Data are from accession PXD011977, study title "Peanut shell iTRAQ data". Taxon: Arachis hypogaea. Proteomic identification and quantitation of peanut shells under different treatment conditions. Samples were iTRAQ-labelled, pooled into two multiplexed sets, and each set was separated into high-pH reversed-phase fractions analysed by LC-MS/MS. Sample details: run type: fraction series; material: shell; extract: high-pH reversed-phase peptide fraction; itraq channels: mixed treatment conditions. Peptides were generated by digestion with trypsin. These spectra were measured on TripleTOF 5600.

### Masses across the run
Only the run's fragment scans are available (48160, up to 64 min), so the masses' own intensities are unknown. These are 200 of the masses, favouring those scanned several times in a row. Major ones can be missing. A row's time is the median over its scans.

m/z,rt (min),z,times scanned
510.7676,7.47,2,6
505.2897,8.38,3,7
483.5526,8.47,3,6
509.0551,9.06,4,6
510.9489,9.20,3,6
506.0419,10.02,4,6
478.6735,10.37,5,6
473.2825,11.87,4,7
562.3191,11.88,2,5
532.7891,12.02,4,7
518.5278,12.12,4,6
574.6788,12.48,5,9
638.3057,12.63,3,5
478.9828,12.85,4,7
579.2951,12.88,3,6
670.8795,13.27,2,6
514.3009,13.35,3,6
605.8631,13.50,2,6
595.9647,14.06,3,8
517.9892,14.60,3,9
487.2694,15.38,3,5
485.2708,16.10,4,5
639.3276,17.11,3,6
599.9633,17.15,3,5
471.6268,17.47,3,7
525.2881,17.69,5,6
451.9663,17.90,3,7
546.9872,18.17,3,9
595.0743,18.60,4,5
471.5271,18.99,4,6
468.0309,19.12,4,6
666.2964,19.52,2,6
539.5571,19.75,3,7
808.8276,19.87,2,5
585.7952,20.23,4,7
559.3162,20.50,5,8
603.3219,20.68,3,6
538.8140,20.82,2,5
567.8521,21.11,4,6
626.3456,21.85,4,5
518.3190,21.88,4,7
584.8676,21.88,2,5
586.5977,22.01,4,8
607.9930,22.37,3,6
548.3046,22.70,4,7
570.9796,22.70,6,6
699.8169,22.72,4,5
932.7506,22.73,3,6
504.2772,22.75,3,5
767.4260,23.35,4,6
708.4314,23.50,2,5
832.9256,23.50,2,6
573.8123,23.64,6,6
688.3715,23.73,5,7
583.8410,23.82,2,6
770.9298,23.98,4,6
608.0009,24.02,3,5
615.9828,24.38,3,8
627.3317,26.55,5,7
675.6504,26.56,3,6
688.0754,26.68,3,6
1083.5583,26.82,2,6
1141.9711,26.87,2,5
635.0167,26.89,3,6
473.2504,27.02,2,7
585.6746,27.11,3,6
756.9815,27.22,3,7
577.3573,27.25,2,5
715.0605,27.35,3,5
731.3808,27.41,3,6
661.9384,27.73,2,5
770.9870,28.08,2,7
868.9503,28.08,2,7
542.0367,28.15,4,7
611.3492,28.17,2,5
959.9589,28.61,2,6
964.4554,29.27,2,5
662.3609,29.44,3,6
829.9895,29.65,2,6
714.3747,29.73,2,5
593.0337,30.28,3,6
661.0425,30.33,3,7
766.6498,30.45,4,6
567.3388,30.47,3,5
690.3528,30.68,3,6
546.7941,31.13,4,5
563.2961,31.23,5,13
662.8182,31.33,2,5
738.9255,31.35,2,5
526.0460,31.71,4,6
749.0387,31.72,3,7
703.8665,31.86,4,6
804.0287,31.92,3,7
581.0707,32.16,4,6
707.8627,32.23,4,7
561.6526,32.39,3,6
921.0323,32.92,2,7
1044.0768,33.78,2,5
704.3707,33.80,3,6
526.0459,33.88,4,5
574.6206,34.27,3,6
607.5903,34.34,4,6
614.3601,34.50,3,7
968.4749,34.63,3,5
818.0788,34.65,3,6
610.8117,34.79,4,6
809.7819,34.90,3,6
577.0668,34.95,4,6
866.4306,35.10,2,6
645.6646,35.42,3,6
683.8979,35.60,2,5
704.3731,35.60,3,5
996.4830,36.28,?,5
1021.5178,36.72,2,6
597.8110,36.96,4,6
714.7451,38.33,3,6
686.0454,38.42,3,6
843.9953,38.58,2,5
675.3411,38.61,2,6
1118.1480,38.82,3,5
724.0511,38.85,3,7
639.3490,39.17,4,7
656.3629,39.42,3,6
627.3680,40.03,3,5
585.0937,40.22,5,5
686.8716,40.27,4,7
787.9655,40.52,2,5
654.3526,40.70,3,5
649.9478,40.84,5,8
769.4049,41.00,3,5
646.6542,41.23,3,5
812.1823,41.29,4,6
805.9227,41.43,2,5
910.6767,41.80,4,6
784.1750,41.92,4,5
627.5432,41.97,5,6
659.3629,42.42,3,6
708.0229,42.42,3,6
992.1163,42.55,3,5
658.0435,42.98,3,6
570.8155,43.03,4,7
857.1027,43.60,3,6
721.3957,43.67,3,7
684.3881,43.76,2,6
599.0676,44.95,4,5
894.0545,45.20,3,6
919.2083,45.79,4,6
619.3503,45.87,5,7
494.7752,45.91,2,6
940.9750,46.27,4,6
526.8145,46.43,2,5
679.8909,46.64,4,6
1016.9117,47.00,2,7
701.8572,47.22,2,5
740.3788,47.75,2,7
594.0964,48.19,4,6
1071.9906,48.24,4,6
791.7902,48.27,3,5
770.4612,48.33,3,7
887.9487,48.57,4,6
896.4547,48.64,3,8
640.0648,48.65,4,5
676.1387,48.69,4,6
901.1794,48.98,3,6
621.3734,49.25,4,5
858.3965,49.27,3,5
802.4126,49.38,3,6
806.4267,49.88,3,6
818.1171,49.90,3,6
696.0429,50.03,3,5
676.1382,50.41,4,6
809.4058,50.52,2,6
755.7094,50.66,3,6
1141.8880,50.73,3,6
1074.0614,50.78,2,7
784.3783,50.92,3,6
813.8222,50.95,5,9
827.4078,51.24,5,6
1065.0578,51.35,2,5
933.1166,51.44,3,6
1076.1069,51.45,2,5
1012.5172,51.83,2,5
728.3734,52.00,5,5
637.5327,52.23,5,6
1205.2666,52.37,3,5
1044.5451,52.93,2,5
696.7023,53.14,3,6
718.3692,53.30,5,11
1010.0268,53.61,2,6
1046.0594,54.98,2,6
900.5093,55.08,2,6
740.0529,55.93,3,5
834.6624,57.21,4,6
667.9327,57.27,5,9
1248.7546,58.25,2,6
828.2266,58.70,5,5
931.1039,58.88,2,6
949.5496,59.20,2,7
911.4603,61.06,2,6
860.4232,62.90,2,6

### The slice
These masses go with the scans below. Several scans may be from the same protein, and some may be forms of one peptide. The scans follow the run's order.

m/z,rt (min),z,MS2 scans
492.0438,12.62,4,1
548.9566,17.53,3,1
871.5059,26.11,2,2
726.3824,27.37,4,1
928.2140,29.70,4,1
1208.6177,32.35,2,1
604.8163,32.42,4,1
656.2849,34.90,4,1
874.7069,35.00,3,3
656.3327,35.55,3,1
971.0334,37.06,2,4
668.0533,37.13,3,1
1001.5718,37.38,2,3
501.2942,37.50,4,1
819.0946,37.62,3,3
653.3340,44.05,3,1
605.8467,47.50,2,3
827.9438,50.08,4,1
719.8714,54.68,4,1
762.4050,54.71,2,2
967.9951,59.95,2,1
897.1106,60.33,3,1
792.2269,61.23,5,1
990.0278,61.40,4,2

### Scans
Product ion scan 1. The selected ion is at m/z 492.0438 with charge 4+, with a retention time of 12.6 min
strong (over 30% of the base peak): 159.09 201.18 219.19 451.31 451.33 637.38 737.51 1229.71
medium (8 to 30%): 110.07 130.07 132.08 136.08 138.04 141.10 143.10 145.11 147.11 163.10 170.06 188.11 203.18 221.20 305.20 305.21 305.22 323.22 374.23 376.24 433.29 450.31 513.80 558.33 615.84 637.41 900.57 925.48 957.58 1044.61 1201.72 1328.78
Identified fragments:
  451.31 y1
  637.38 y2
  737.51 b1
  900.57 b2
  957.58 b3
  1044.61 b4
  558.33 b5++
  1229.71 b6
  1328.78 b7
  136.08 Imm-Y
  159.09 Imm-W
  305.21 tag ion
Candidates, best first: {"(itraq8)-K(itraq8)YGSANVWK(itraq8)": 0.99}

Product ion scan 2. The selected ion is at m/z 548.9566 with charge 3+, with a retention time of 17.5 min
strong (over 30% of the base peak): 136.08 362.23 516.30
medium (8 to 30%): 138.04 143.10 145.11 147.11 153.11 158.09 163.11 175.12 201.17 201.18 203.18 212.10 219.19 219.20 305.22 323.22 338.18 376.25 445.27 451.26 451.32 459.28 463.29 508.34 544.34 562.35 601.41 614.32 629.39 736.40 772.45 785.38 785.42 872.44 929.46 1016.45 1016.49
Identified fragments:
  175.12 y1
  338.18 y2
  785.38 y6
  872.44 y7
  929.46 y8
  1016.49 y9
  362.23 b1
  459.28 b2
  516.30 b3
  629.39 b4
  158.09 y1-NH3
  136.08 Imm-Y
Candidates, best first: {"(itraq8)-GPGLSGSGNYLYR": 0.99}

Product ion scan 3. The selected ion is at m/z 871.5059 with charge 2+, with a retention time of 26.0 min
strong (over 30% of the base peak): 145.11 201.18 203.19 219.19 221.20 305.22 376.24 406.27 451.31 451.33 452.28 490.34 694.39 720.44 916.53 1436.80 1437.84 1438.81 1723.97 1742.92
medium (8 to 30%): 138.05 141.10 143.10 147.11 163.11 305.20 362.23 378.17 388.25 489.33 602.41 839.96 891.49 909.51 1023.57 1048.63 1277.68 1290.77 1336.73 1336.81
Identified fragments:
  451.31 y1
  720.44 y4
  1048.63 y8
  1290.77 y10
  452.28 b1
  909.51 b6
  891.49 b6-H2O
Candidates, best first: {"(itraq8)-FLEGGTLPTAK(itraq8)": 0.98}

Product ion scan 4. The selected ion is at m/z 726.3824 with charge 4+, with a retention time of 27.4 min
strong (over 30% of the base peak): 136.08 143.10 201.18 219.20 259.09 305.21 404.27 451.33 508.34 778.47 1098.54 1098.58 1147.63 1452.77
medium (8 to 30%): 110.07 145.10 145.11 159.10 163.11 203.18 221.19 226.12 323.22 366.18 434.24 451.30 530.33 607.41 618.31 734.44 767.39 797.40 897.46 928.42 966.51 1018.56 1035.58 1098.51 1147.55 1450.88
Identified fragments:
  451.33 y1
  508.34 y2
  607.41 y3
  778.47 y6
  404.27 b1
  897.46 b5
  1098.54 b7
  1018.56 y9-NH3
  530.33 b3-H2O
  966.51 b6-H2O
  226.12 int PGA
  136.08 Imm-Y
Candidates, best first: {"(itraq8)-VGSWYSNPGAGTLESGGTVGGGVGK(itraq8)": 0.90}

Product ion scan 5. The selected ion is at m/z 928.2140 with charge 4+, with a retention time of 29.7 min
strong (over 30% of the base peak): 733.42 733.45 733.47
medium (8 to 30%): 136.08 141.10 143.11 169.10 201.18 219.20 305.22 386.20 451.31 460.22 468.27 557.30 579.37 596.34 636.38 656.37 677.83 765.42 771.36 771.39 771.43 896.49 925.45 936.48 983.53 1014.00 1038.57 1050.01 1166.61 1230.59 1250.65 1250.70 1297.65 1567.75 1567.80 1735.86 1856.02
Identified fragments:
  451.31 y1
  579.37 y3
  733.45 y5
  983.53 y7
  1250.70 y10
  557.30 b2
  656.37 b3
  771.39 b4
  386.20 b4++
  925.45 b6
  1038.57 b7
  1166.61 b9
  1297.65 b10
  677.83 b11++
  1567.80 b13
  1735.86 b15
  1014.00 b18++
  1230.59 b23++
  141.10 int PA-CO
  169.10 int PA
  136.08 Imm-Y
Candidates, best first: {"(itraq8)-DHVDPGLAGMGVNPAYAGAYGAAPAVSYPGGAK(itraq8)": 0.99}

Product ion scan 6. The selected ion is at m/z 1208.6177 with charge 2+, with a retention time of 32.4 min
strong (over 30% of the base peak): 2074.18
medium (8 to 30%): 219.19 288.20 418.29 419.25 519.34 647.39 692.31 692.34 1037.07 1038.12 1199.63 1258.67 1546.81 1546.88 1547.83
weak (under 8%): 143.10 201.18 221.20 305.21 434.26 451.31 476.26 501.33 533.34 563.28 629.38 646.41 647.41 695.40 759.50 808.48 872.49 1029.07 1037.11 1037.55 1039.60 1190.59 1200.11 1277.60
Identified fragments:
  419.25 y3
  476.26 y4
  692.34 y6
  1190.59 y11
  1277.60 y12
  418.29 b1
  519.34 b2
  647.41 b3
  501.33 b2-H2O
  1199.63 precursor-H2O++
  1200.11 precursor-NH3++
  305.21 tag ion
Candidates, best first: {"(itraq8)-LTQPGAPGLSGNLVDSEGFPR": 0.90}

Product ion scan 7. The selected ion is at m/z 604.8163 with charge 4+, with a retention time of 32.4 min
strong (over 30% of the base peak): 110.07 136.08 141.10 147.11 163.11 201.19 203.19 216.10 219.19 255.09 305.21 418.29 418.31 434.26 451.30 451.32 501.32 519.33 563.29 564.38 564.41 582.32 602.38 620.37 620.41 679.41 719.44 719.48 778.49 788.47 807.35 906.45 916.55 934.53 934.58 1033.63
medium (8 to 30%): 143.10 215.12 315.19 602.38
Identified fragments:
  807.35 y7
  906.45 y8
  418.29 b1
Candidates, best first: {"(itraq8)-LTQPGAPGLSGNLVDSEGFPR": 0.60}

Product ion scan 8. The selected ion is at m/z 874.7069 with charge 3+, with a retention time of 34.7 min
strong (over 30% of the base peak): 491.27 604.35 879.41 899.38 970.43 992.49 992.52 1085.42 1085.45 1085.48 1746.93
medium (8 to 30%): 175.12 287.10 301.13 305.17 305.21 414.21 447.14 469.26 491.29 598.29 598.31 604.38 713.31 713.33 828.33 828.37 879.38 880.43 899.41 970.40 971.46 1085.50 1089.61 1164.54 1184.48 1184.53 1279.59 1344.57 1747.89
Identified fragments:
  469.26 y3
  598.29 y4
  713.33 y5
  828.37 y6
  899.38 y7
  970.43 y8
  1085.45 y9
  1184.53 y10
  1344.57 y11
  491.27 b2
  604.35 b3
  879.41 b5
  992.49 b6
  1164.54 b8
  305.17 y2-NH3
  305.21 tag ion
Candidates, best first: {"(itraq8)-GEIC(cam)DIN(deam)GNC(cam)VDAADDEFFR": 0.85}

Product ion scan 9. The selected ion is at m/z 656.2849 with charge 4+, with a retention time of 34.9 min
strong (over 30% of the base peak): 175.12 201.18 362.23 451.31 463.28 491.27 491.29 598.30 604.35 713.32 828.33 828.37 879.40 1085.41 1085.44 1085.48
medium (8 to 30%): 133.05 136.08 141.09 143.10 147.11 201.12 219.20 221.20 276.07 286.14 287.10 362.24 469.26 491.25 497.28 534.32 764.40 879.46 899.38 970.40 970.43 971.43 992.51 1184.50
Identified fragments:
  175.12 y1
  469.26 y3
  598.30 y4
  713.32 y5
  828.37 y6
  899.38 y7
  970.43 y8
  1085.44 y9
  1184.50 y10
  362.23 b1
  491.27 b2
  604.35 b3
  764.40 b4
  879.40 b5
  992.51 b6
  463.28 a2
  287.10 int N(deam)GN
Candidates, best first: {"(itraq8)-GEIC(cam)DIN(deam)GNC(cam)VDAADDEFFR": 0.50, "(itraq8)-GEIC(cam)DINGNC(cam)VDAADDEFFR selected as M+1": 0.30, "(itraq8)-GEIC(cam)DINGN(deam)C(cam)VDAADDEFFR": 0.10}
A deamidated peptide is hard to tell from a heavier isotope of the unmodified one.

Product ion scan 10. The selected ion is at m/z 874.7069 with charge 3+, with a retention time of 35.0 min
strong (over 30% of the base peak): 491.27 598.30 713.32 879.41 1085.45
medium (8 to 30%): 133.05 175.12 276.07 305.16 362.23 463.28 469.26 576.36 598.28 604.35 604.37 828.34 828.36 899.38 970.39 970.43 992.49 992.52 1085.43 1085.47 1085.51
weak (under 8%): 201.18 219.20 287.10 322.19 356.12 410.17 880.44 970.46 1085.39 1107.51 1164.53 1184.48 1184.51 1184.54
The same precursor as scan 8 and at about the same time. Recurring here: that scan's y3, y4, y5, y6, y7, y8, y9 and y10.
Identified fragments:
  175.12 y1
  322.19 y2
  469.26 y3
  598.30 y4
  713.32 y5
  828.36 y6
  899.38 y7
  970.43 y8
  1085.45 y9
  1184.51 y10
  362.23 b1
  491.27 b2
  604.37 b3
  879.41 b5
  992.49 b6
  1107.51 b7
  1164.53 b8
  305.16 y2-NH3
  463.28 a2
  576.36 a3
  287.10 int N(deam)GN
Candidates, best first: {"(itraq8)-GEIC(cam)DIN(deam)GNC(cam)VDAADDEFFR": 0.95}

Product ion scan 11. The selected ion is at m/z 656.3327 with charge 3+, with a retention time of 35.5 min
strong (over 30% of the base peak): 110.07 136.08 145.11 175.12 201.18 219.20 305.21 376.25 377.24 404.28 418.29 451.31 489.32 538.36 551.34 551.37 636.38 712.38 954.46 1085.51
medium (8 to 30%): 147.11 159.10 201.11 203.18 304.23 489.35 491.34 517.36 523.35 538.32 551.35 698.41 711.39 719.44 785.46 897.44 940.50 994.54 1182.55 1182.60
Identified fragments:
  175.12 y1
  897.44 y7
  954.46 y8
  1085.51 y9
  1182.55 y10
  404.28 b1
  551.35 b2
  698.41 b3
  785.46 b4
  523.35 a2
  110.07 Imm-H
  305.21 tag ion
Candidates, best first: {"(itraq8)-VFFSPMGEDDHLLR": 0.99}

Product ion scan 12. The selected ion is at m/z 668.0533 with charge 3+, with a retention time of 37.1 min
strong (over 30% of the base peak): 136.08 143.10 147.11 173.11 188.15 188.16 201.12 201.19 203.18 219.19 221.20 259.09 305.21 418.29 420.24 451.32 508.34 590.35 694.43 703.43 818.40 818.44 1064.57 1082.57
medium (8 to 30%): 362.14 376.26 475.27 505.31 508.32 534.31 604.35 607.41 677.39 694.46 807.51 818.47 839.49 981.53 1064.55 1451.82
Identified fragments:
  451.32 y1
  508.34 y2
  607.41 y3
  694.43 y4
  807.51 y5
  420.24 b1
  590.35 b3
  703.43 b4
  818.47 b5
  981.53 b6
  1082.57 b7
  1451.82 y11-H2O
  1064.55 b7-H2O
  305.21 tag ion
Candidates, best first: {"(itraq8)-DLGLDYTIISVGK(itraq8)": 0.99}

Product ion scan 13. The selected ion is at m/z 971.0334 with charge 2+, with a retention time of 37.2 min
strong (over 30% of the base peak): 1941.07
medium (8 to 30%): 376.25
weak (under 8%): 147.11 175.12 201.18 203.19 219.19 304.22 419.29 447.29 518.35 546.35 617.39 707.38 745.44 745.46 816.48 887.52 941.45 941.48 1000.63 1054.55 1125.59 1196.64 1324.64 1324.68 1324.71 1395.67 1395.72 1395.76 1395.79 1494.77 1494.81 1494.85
Identified fragments:
  175.12 y1
  707.38 y5
  941.48 y7
  1054.55 y8
  1125.59 y9
  1196.64 y10
  1324.71 y11
  1395.72 y12
  1494.81 y13
  376.25 b1
  447.29 b2
  546.35 b3
  617.39 b4
  745.46 b5
  816.48 b6
  887.52 b7
  419.29 a2
  518.35 a3
Candidates, best first: {"(itraq8)-AAVAQAALAYQLYQR": 0.99}

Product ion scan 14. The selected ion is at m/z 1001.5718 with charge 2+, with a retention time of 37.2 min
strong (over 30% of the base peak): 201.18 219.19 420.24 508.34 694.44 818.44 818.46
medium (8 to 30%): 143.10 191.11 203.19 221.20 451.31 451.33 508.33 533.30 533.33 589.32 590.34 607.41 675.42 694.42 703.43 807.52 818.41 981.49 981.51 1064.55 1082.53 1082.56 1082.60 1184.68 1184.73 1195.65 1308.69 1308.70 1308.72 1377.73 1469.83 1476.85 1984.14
Same neutral mass as scan 12, at another charge and at about the same time. The peaks in common include scan 12's b4, b5, b6, b7, y2, y3, y4 and y5.
Identified fragments:
  508.34 y2
  607.41 y3
  694.44 y4
  807.52 y5
  1184.73 y8
  1469.83 y11
  420.24 b1
  590.34 b3
  703.43 b4
  818.46 b5
  981.51 b6
  1082.56 b7
  1195.65 b8
  1308.72 b9
  1064.55 b7-H2O
  1377.73 b10-H2O
  1476.85 b11-H2O
Candidates, best first: {"(itraq8)-DLGLDYTIISVGK(itraq8)": 0.99}

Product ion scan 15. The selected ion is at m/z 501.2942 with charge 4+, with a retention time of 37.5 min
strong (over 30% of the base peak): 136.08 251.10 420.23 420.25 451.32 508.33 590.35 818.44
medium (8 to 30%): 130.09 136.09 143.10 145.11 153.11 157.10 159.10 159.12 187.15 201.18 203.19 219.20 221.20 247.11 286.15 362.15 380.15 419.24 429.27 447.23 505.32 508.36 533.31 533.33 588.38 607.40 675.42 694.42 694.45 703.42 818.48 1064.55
The same neutral mass as scan 12, in a different charge state and at about the same time. The peaks in common include that scan's b1, b3, b4, y1, y2 and y3.
Identified fragments:
  451.32 y1
  508.33 y2
  607.40 y3
  694.45 y4
  420.23 b1
  533.33 b2
  590.35 b3
  703.42 b4
  1064.55 b7-H2O
  505.32 a2
  136.08 Imm-Y
Candidates, best first: {"(itraq8)-DLGLDYTIISVGK(itraq8)": 0.99}

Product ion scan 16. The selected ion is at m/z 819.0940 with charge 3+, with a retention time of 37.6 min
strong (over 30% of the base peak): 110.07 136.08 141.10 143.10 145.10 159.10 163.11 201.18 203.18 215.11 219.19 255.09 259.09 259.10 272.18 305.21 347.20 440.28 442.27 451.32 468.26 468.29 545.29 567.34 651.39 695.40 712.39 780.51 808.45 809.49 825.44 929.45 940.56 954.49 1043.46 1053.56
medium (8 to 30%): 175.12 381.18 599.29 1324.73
Identified fragments:
  347.20 y3
  599.29 y5
  712.39 y6
  825.44 y7
  954.49 y8
  1053.56 y9
  567.34 b2
  695.40 b3
  440.28 a1
  381.18 int PPEG
  110.07 Imm-H
Candidates, best first: {"(itraq8)-YVQLPPEGVDVELLHDATR": 0.90}

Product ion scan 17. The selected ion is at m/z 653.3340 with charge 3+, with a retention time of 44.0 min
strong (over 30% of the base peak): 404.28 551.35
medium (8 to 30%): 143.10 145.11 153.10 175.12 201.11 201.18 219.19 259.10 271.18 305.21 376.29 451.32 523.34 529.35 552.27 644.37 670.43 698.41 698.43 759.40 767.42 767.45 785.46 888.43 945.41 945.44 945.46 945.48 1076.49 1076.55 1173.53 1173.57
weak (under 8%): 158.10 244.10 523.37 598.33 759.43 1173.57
Identified fragments:
  175.12 y1
  529.35 y4
  644.37 y5
  759.40 y6
  888.43 y7
  945.46 y8
  1076.49 y9
  1173.57 y10
  404.28 b1
  551.35 b2
  698.43 b3
  785.46 b4
  271.18 y2-NH3
  767.45 b4-H2O
  376.29 a1
  523.34 a2
  670.43 a3
  305.21 tag ion
Candidates, best first: {"(itraq8)-VFFSPMGEDDQLLR": 0.99}

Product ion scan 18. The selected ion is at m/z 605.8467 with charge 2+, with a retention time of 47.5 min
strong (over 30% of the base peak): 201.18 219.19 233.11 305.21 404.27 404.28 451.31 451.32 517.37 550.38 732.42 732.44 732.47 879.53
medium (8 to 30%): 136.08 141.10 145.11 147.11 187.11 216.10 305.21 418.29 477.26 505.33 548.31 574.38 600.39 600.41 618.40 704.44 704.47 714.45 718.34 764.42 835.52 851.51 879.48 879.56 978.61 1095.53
Identified fragments:
  233.11 y2
  404.28 b1
  517.37 b2
  618.40 b3
  732.47 b4
  879.53 b5
  600.41 b3-H2O
  714.45 b4-H2O
  305.21 tag ion
Candidates, best first: {"(itraq8)-VLTNFVDV": 0.99}

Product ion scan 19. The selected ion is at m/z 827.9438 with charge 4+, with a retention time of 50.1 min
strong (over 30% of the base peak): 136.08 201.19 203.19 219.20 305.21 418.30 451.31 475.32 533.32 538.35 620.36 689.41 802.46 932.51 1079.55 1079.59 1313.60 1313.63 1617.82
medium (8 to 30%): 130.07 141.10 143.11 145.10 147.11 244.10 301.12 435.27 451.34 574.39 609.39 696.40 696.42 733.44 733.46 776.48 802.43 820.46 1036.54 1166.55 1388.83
Identified fragments:
  451.31 y1
  1388.83 y7
  418.30 b1
  475.32 b2
  574.39 b3
  689.41 b4
  932.51 b6
  1079.59 b7
  305.21 tag ion
Candidates, best first: {"(itraq8)-LGVDWGFVGDQLEAEGVDSFK(itraq8)K(itraq8)": 0.90}

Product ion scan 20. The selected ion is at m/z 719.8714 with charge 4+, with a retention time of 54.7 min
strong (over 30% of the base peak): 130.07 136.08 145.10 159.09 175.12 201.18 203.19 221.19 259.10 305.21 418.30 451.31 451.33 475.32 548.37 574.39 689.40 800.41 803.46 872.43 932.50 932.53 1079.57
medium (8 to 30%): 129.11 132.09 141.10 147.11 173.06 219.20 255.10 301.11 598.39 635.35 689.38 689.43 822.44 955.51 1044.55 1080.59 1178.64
Against scan 19, the neutral mass is about 432.29 Da lighter. The peaks in common include scan 19's b1, b2, b3, b4, b7 and y1.
Identified fragments:
  451.31 y1
  598.39 y2
  418.30 b1
  475.32 b2
  574.39 b3
  689.40 b4
  932.53 b6
  1079.57 b7
  1178.64 b8
  301.11 int GDQ
  159.09 Imm-W
  305.21 tag ion
Candidates, best first: {"(itraq8)-LGVDWGFVGDQLEAEGVDSFK(itraq8)": 0.90}

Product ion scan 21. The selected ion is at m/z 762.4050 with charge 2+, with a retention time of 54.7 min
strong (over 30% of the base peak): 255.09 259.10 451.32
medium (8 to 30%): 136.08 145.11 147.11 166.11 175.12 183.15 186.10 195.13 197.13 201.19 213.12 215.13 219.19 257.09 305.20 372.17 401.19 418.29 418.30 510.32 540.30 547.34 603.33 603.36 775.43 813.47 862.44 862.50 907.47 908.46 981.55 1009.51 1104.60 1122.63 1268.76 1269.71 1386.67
Identified fragments:
  175.12 y1
  775.43 y7
  1104.60 y10
  907.47 b6
Candidates, best first: {"(itraq8)-DLSEASITLDR": 0.70}

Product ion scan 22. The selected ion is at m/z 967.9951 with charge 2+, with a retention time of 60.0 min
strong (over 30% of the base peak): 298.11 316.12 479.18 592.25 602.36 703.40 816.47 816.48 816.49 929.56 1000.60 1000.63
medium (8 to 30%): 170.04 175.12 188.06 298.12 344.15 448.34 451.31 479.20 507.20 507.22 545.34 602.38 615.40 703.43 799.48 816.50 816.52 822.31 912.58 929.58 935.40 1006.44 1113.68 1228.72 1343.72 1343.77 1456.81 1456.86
Identified fragments: no assignments
Candidates, best first: unknown

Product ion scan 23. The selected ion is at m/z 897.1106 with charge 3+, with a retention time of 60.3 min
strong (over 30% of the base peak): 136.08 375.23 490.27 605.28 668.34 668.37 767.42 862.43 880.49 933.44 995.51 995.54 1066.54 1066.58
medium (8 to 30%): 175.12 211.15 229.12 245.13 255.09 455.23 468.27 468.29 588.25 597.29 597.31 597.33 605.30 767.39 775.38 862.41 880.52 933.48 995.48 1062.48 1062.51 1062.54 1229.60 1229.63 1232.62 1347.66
Identified fragments:
  175.12 y1
  375.23 y3
  490.27 y4
  605.28 y5
  775.38 y7
  862.43 y8
  933.48 y9
  1062.51 y10
  1232.62 y12
  1347.66 y13
  468.27 b1
  597.31 b2
  668.34 b3
  767.42 b4
  880.52 b5
  995.54 b6
  1066.58 b7
  1229.63 b8
  588.25 y5-NH3
  229.12 int ID
  136.08 Imm-Y
Candidates, best first: {"(itraq8)-YEAVIDAYLDGLEASGLN(deam)DLSR": 0.99}

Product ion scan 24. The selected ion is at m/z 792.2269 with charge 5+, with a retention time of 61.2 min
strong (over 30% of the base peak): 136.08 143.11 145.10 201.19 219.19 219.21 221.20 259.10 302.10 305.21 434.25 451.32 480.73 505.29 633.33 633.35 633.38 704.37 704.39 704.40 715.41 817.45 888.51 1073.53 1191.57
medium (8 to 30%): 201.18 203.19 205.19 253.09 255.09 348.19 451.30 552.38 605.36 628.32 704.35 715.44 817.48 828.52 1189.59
Identified fragments:
  451.32 y1
  552.38 y2
  715.44 y3
  828.52 y4
  434.25 b1
  505.29 b2
  633.35 b3
  704.39 b4
  817.48 b5
  888.51 b6
  1189.59 b9
  605.36 a3
  348.19 int FSL
  136.08 Imm-Y
  305.21 tag ion
Candidates, best first: {"(itraq8)-EAQAIADDAFSLFISEEVDK(itraq8)VELLYTK(itraq8)": 0.90}

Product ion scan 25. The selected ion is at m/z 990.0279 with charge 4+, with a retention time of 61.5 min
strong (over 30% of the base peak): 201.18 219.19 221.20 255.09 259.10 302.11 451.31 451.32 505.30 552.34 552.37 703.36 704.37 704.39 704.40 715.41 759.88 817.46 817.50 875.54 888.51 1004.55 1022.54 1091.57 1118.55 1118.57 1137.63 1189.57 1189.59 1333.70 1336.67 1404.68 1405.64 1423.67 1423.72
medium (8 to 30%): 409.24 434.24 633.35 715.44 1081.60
Same neutral mass as scan 24, at another charge and at about the same time. The peaks in common include scan 24's b2, b3, b4, b5, b6, b9, y1 and y2.
Identified fragments:
  451.32 y1
  552.37 y2
  505.30 b2
  633.35 b3
  704.39 b4
  817.46 b5
  888.51 b6
  1118.57 b8
  1189.59 b9
  1336.67 b10
  1423.72 b11
Candidates, best first: {"(itraq8)-EAQAIADDAFSLFISEEVDK(itraq8)VELLYTK(itraq8)": 0.90}

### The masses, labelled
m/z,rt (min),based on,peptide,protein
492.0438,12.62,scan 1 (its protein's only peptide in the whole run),(itraq8)-K(itraq8)YGSANVWK(itraq8),Serine/threonine-protein phosphatase (A0A445CXB8) (rests on one peptide)
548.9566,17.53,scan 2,(itraq8)-GPGLSGSGNYLYR,ALIX V-shaped domain-containing protein (A0A445CY02)
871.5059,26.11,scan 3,(itraq8)-FLEGGTLPTAK(itraq8),F-ATPase gamma subunit (A0A445DJL9)
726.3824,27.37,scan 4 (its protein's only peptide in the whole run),(itraq8)-VGSWYSNPGAGTLESGGTVGGGVGK(itraq8),Peptidylprolyl isomerase (A0A444ZAN9) (rests on one peptide)
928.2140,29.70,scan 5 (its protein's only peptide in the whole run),(itraq8)-DHVDPGLAGMGVNPAYAGAYGAAPAVSYPGGAK(itraq8),RRM domain-containing protein (A0A444YIA4) (rests on one peptide)
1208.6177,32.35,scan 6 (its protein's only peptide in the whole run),(itraq8)-LTQPGAPGLSGNLVDSEGFPR,Nas2 N-terminal domain-containing protein (A0A445A0G2) (rests on one peptide)
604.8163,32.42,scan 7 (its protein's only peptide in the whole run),(itraq8)-LTQPGAPGLSGNLVDSEGFPR (uncertain),"Nas2 N-terminal domain-containing protein (A0A445A0G2), if the peptide is right (rests on one peptide)"
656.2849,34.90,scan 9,(itraq8)-GEIC(cam)DIN(deam)GNC(cam)VDAADDEFFR (uncertain),F-ATPase gamma subunit (A0A445DJL9)
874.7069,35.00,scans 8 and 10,(itraq8)-GEIC(cam)DIN(deam)GNC(cam)VDAADDEFFR,F-ATPase gamma subunit (A0A445DJL9)
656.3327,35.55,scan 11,(itraq8)-VFFSPMGEDDHLLR,a variant or close relative of ALIX V-shaped domain-containing protein (A0A445CY02)
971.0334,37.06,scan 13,(itraq8)-AAVAQAALAYQLYQR,Uncharacterized protein (A0A445D9V9)
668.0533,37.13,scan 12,(itraq8)-DLGLDYTIISVGK(itraq8),F-ATPase gamma subunit (A0A445DJL9)
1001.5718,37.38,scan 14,(itraq8)-DLGLDYTIISVGK(itraq8),F-ATPase gamma subunit (A0A445DJL9)
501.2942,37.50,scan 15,(itraq8)-DLGLDYTIISVGK(itraq8),F-ATPase gamma subunit (A0A445DJL9)
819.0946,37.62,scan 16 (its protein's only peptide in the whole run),(itraq8)-YVQLPPEGVDVELLHDATR,Sm domain-containing protein (A0A444YH01) (rests on one peptide)
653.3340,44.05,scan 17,(itraq8)-VFFSPMGEDDQLLR,ALIX V-shaped domain-containing protein (A0A445CY02)
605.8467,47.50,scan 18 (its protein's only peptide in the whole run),(itraq8)-VLTNFVDV,Fe2OG dioxygenase domain-containing protein (A0A445ETD0) (rests on one peptide)
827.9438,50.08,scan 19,(itraq8)-LGVDWGFVGDQLEAEGVDSFK(itraq8)K(itraq8),Uncharacterized protein (A0A445D9V9)
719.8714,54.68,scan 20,(itraq8)-LGVDWGFVGDQLEAEGVDSFK(itraq8),Uncharacterized protein (A0A445D9V9)
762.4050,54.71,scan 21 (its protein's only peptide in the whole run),(itraq8)-DLSEASITLDR (uncertain),"Signal peptide peptidase-like (A0A6B9VEL8), if the peptide is right (rests on one peptide)"
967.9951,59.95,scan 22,unlabelled,-
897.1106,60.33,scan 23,(itraq8)-YEAVIDAYLDGLEASGLN(deam)DLSR,Uncharacterized protein (A0A445D9V9)
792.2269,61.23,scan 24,(itraq8)-EAQAIADDAFSLFISEEVDK(itraq8)VELLYTK(itraq8),F-ATPase gamma subunit (A0A445DJL9)
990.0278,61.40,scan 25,(itraq8)-EAQAIADDAFSLFISEEVDK(itraq8)VELLYTK(itraq8),F-ATPase gamma subunit (A0A445DJL9)

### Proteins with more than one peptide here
- Scans 2, 11 and 17: 3 peptides of ALIX V-shaped domain-containing protein (Ahy_A05g021677, A0A445CY02) or of its close relatives.
- Scans 3, 8, 9, 10, 12, 14, 15, 24 and 25: 4 peptides of F-ATPase gamma subunit (Ahy_A04g021217, A0A445DJL9). These scans cover residues 261-273, 290-327 and 348-367 of its 475 residues.
- Scans 13, 19, 20 and 23: 4 peptides of Uncharacterized protein (Ahy_A04g017076, A0A445D9V9). These scans cover residues 240-261, 296-310 and 395-416 of its 436 residues.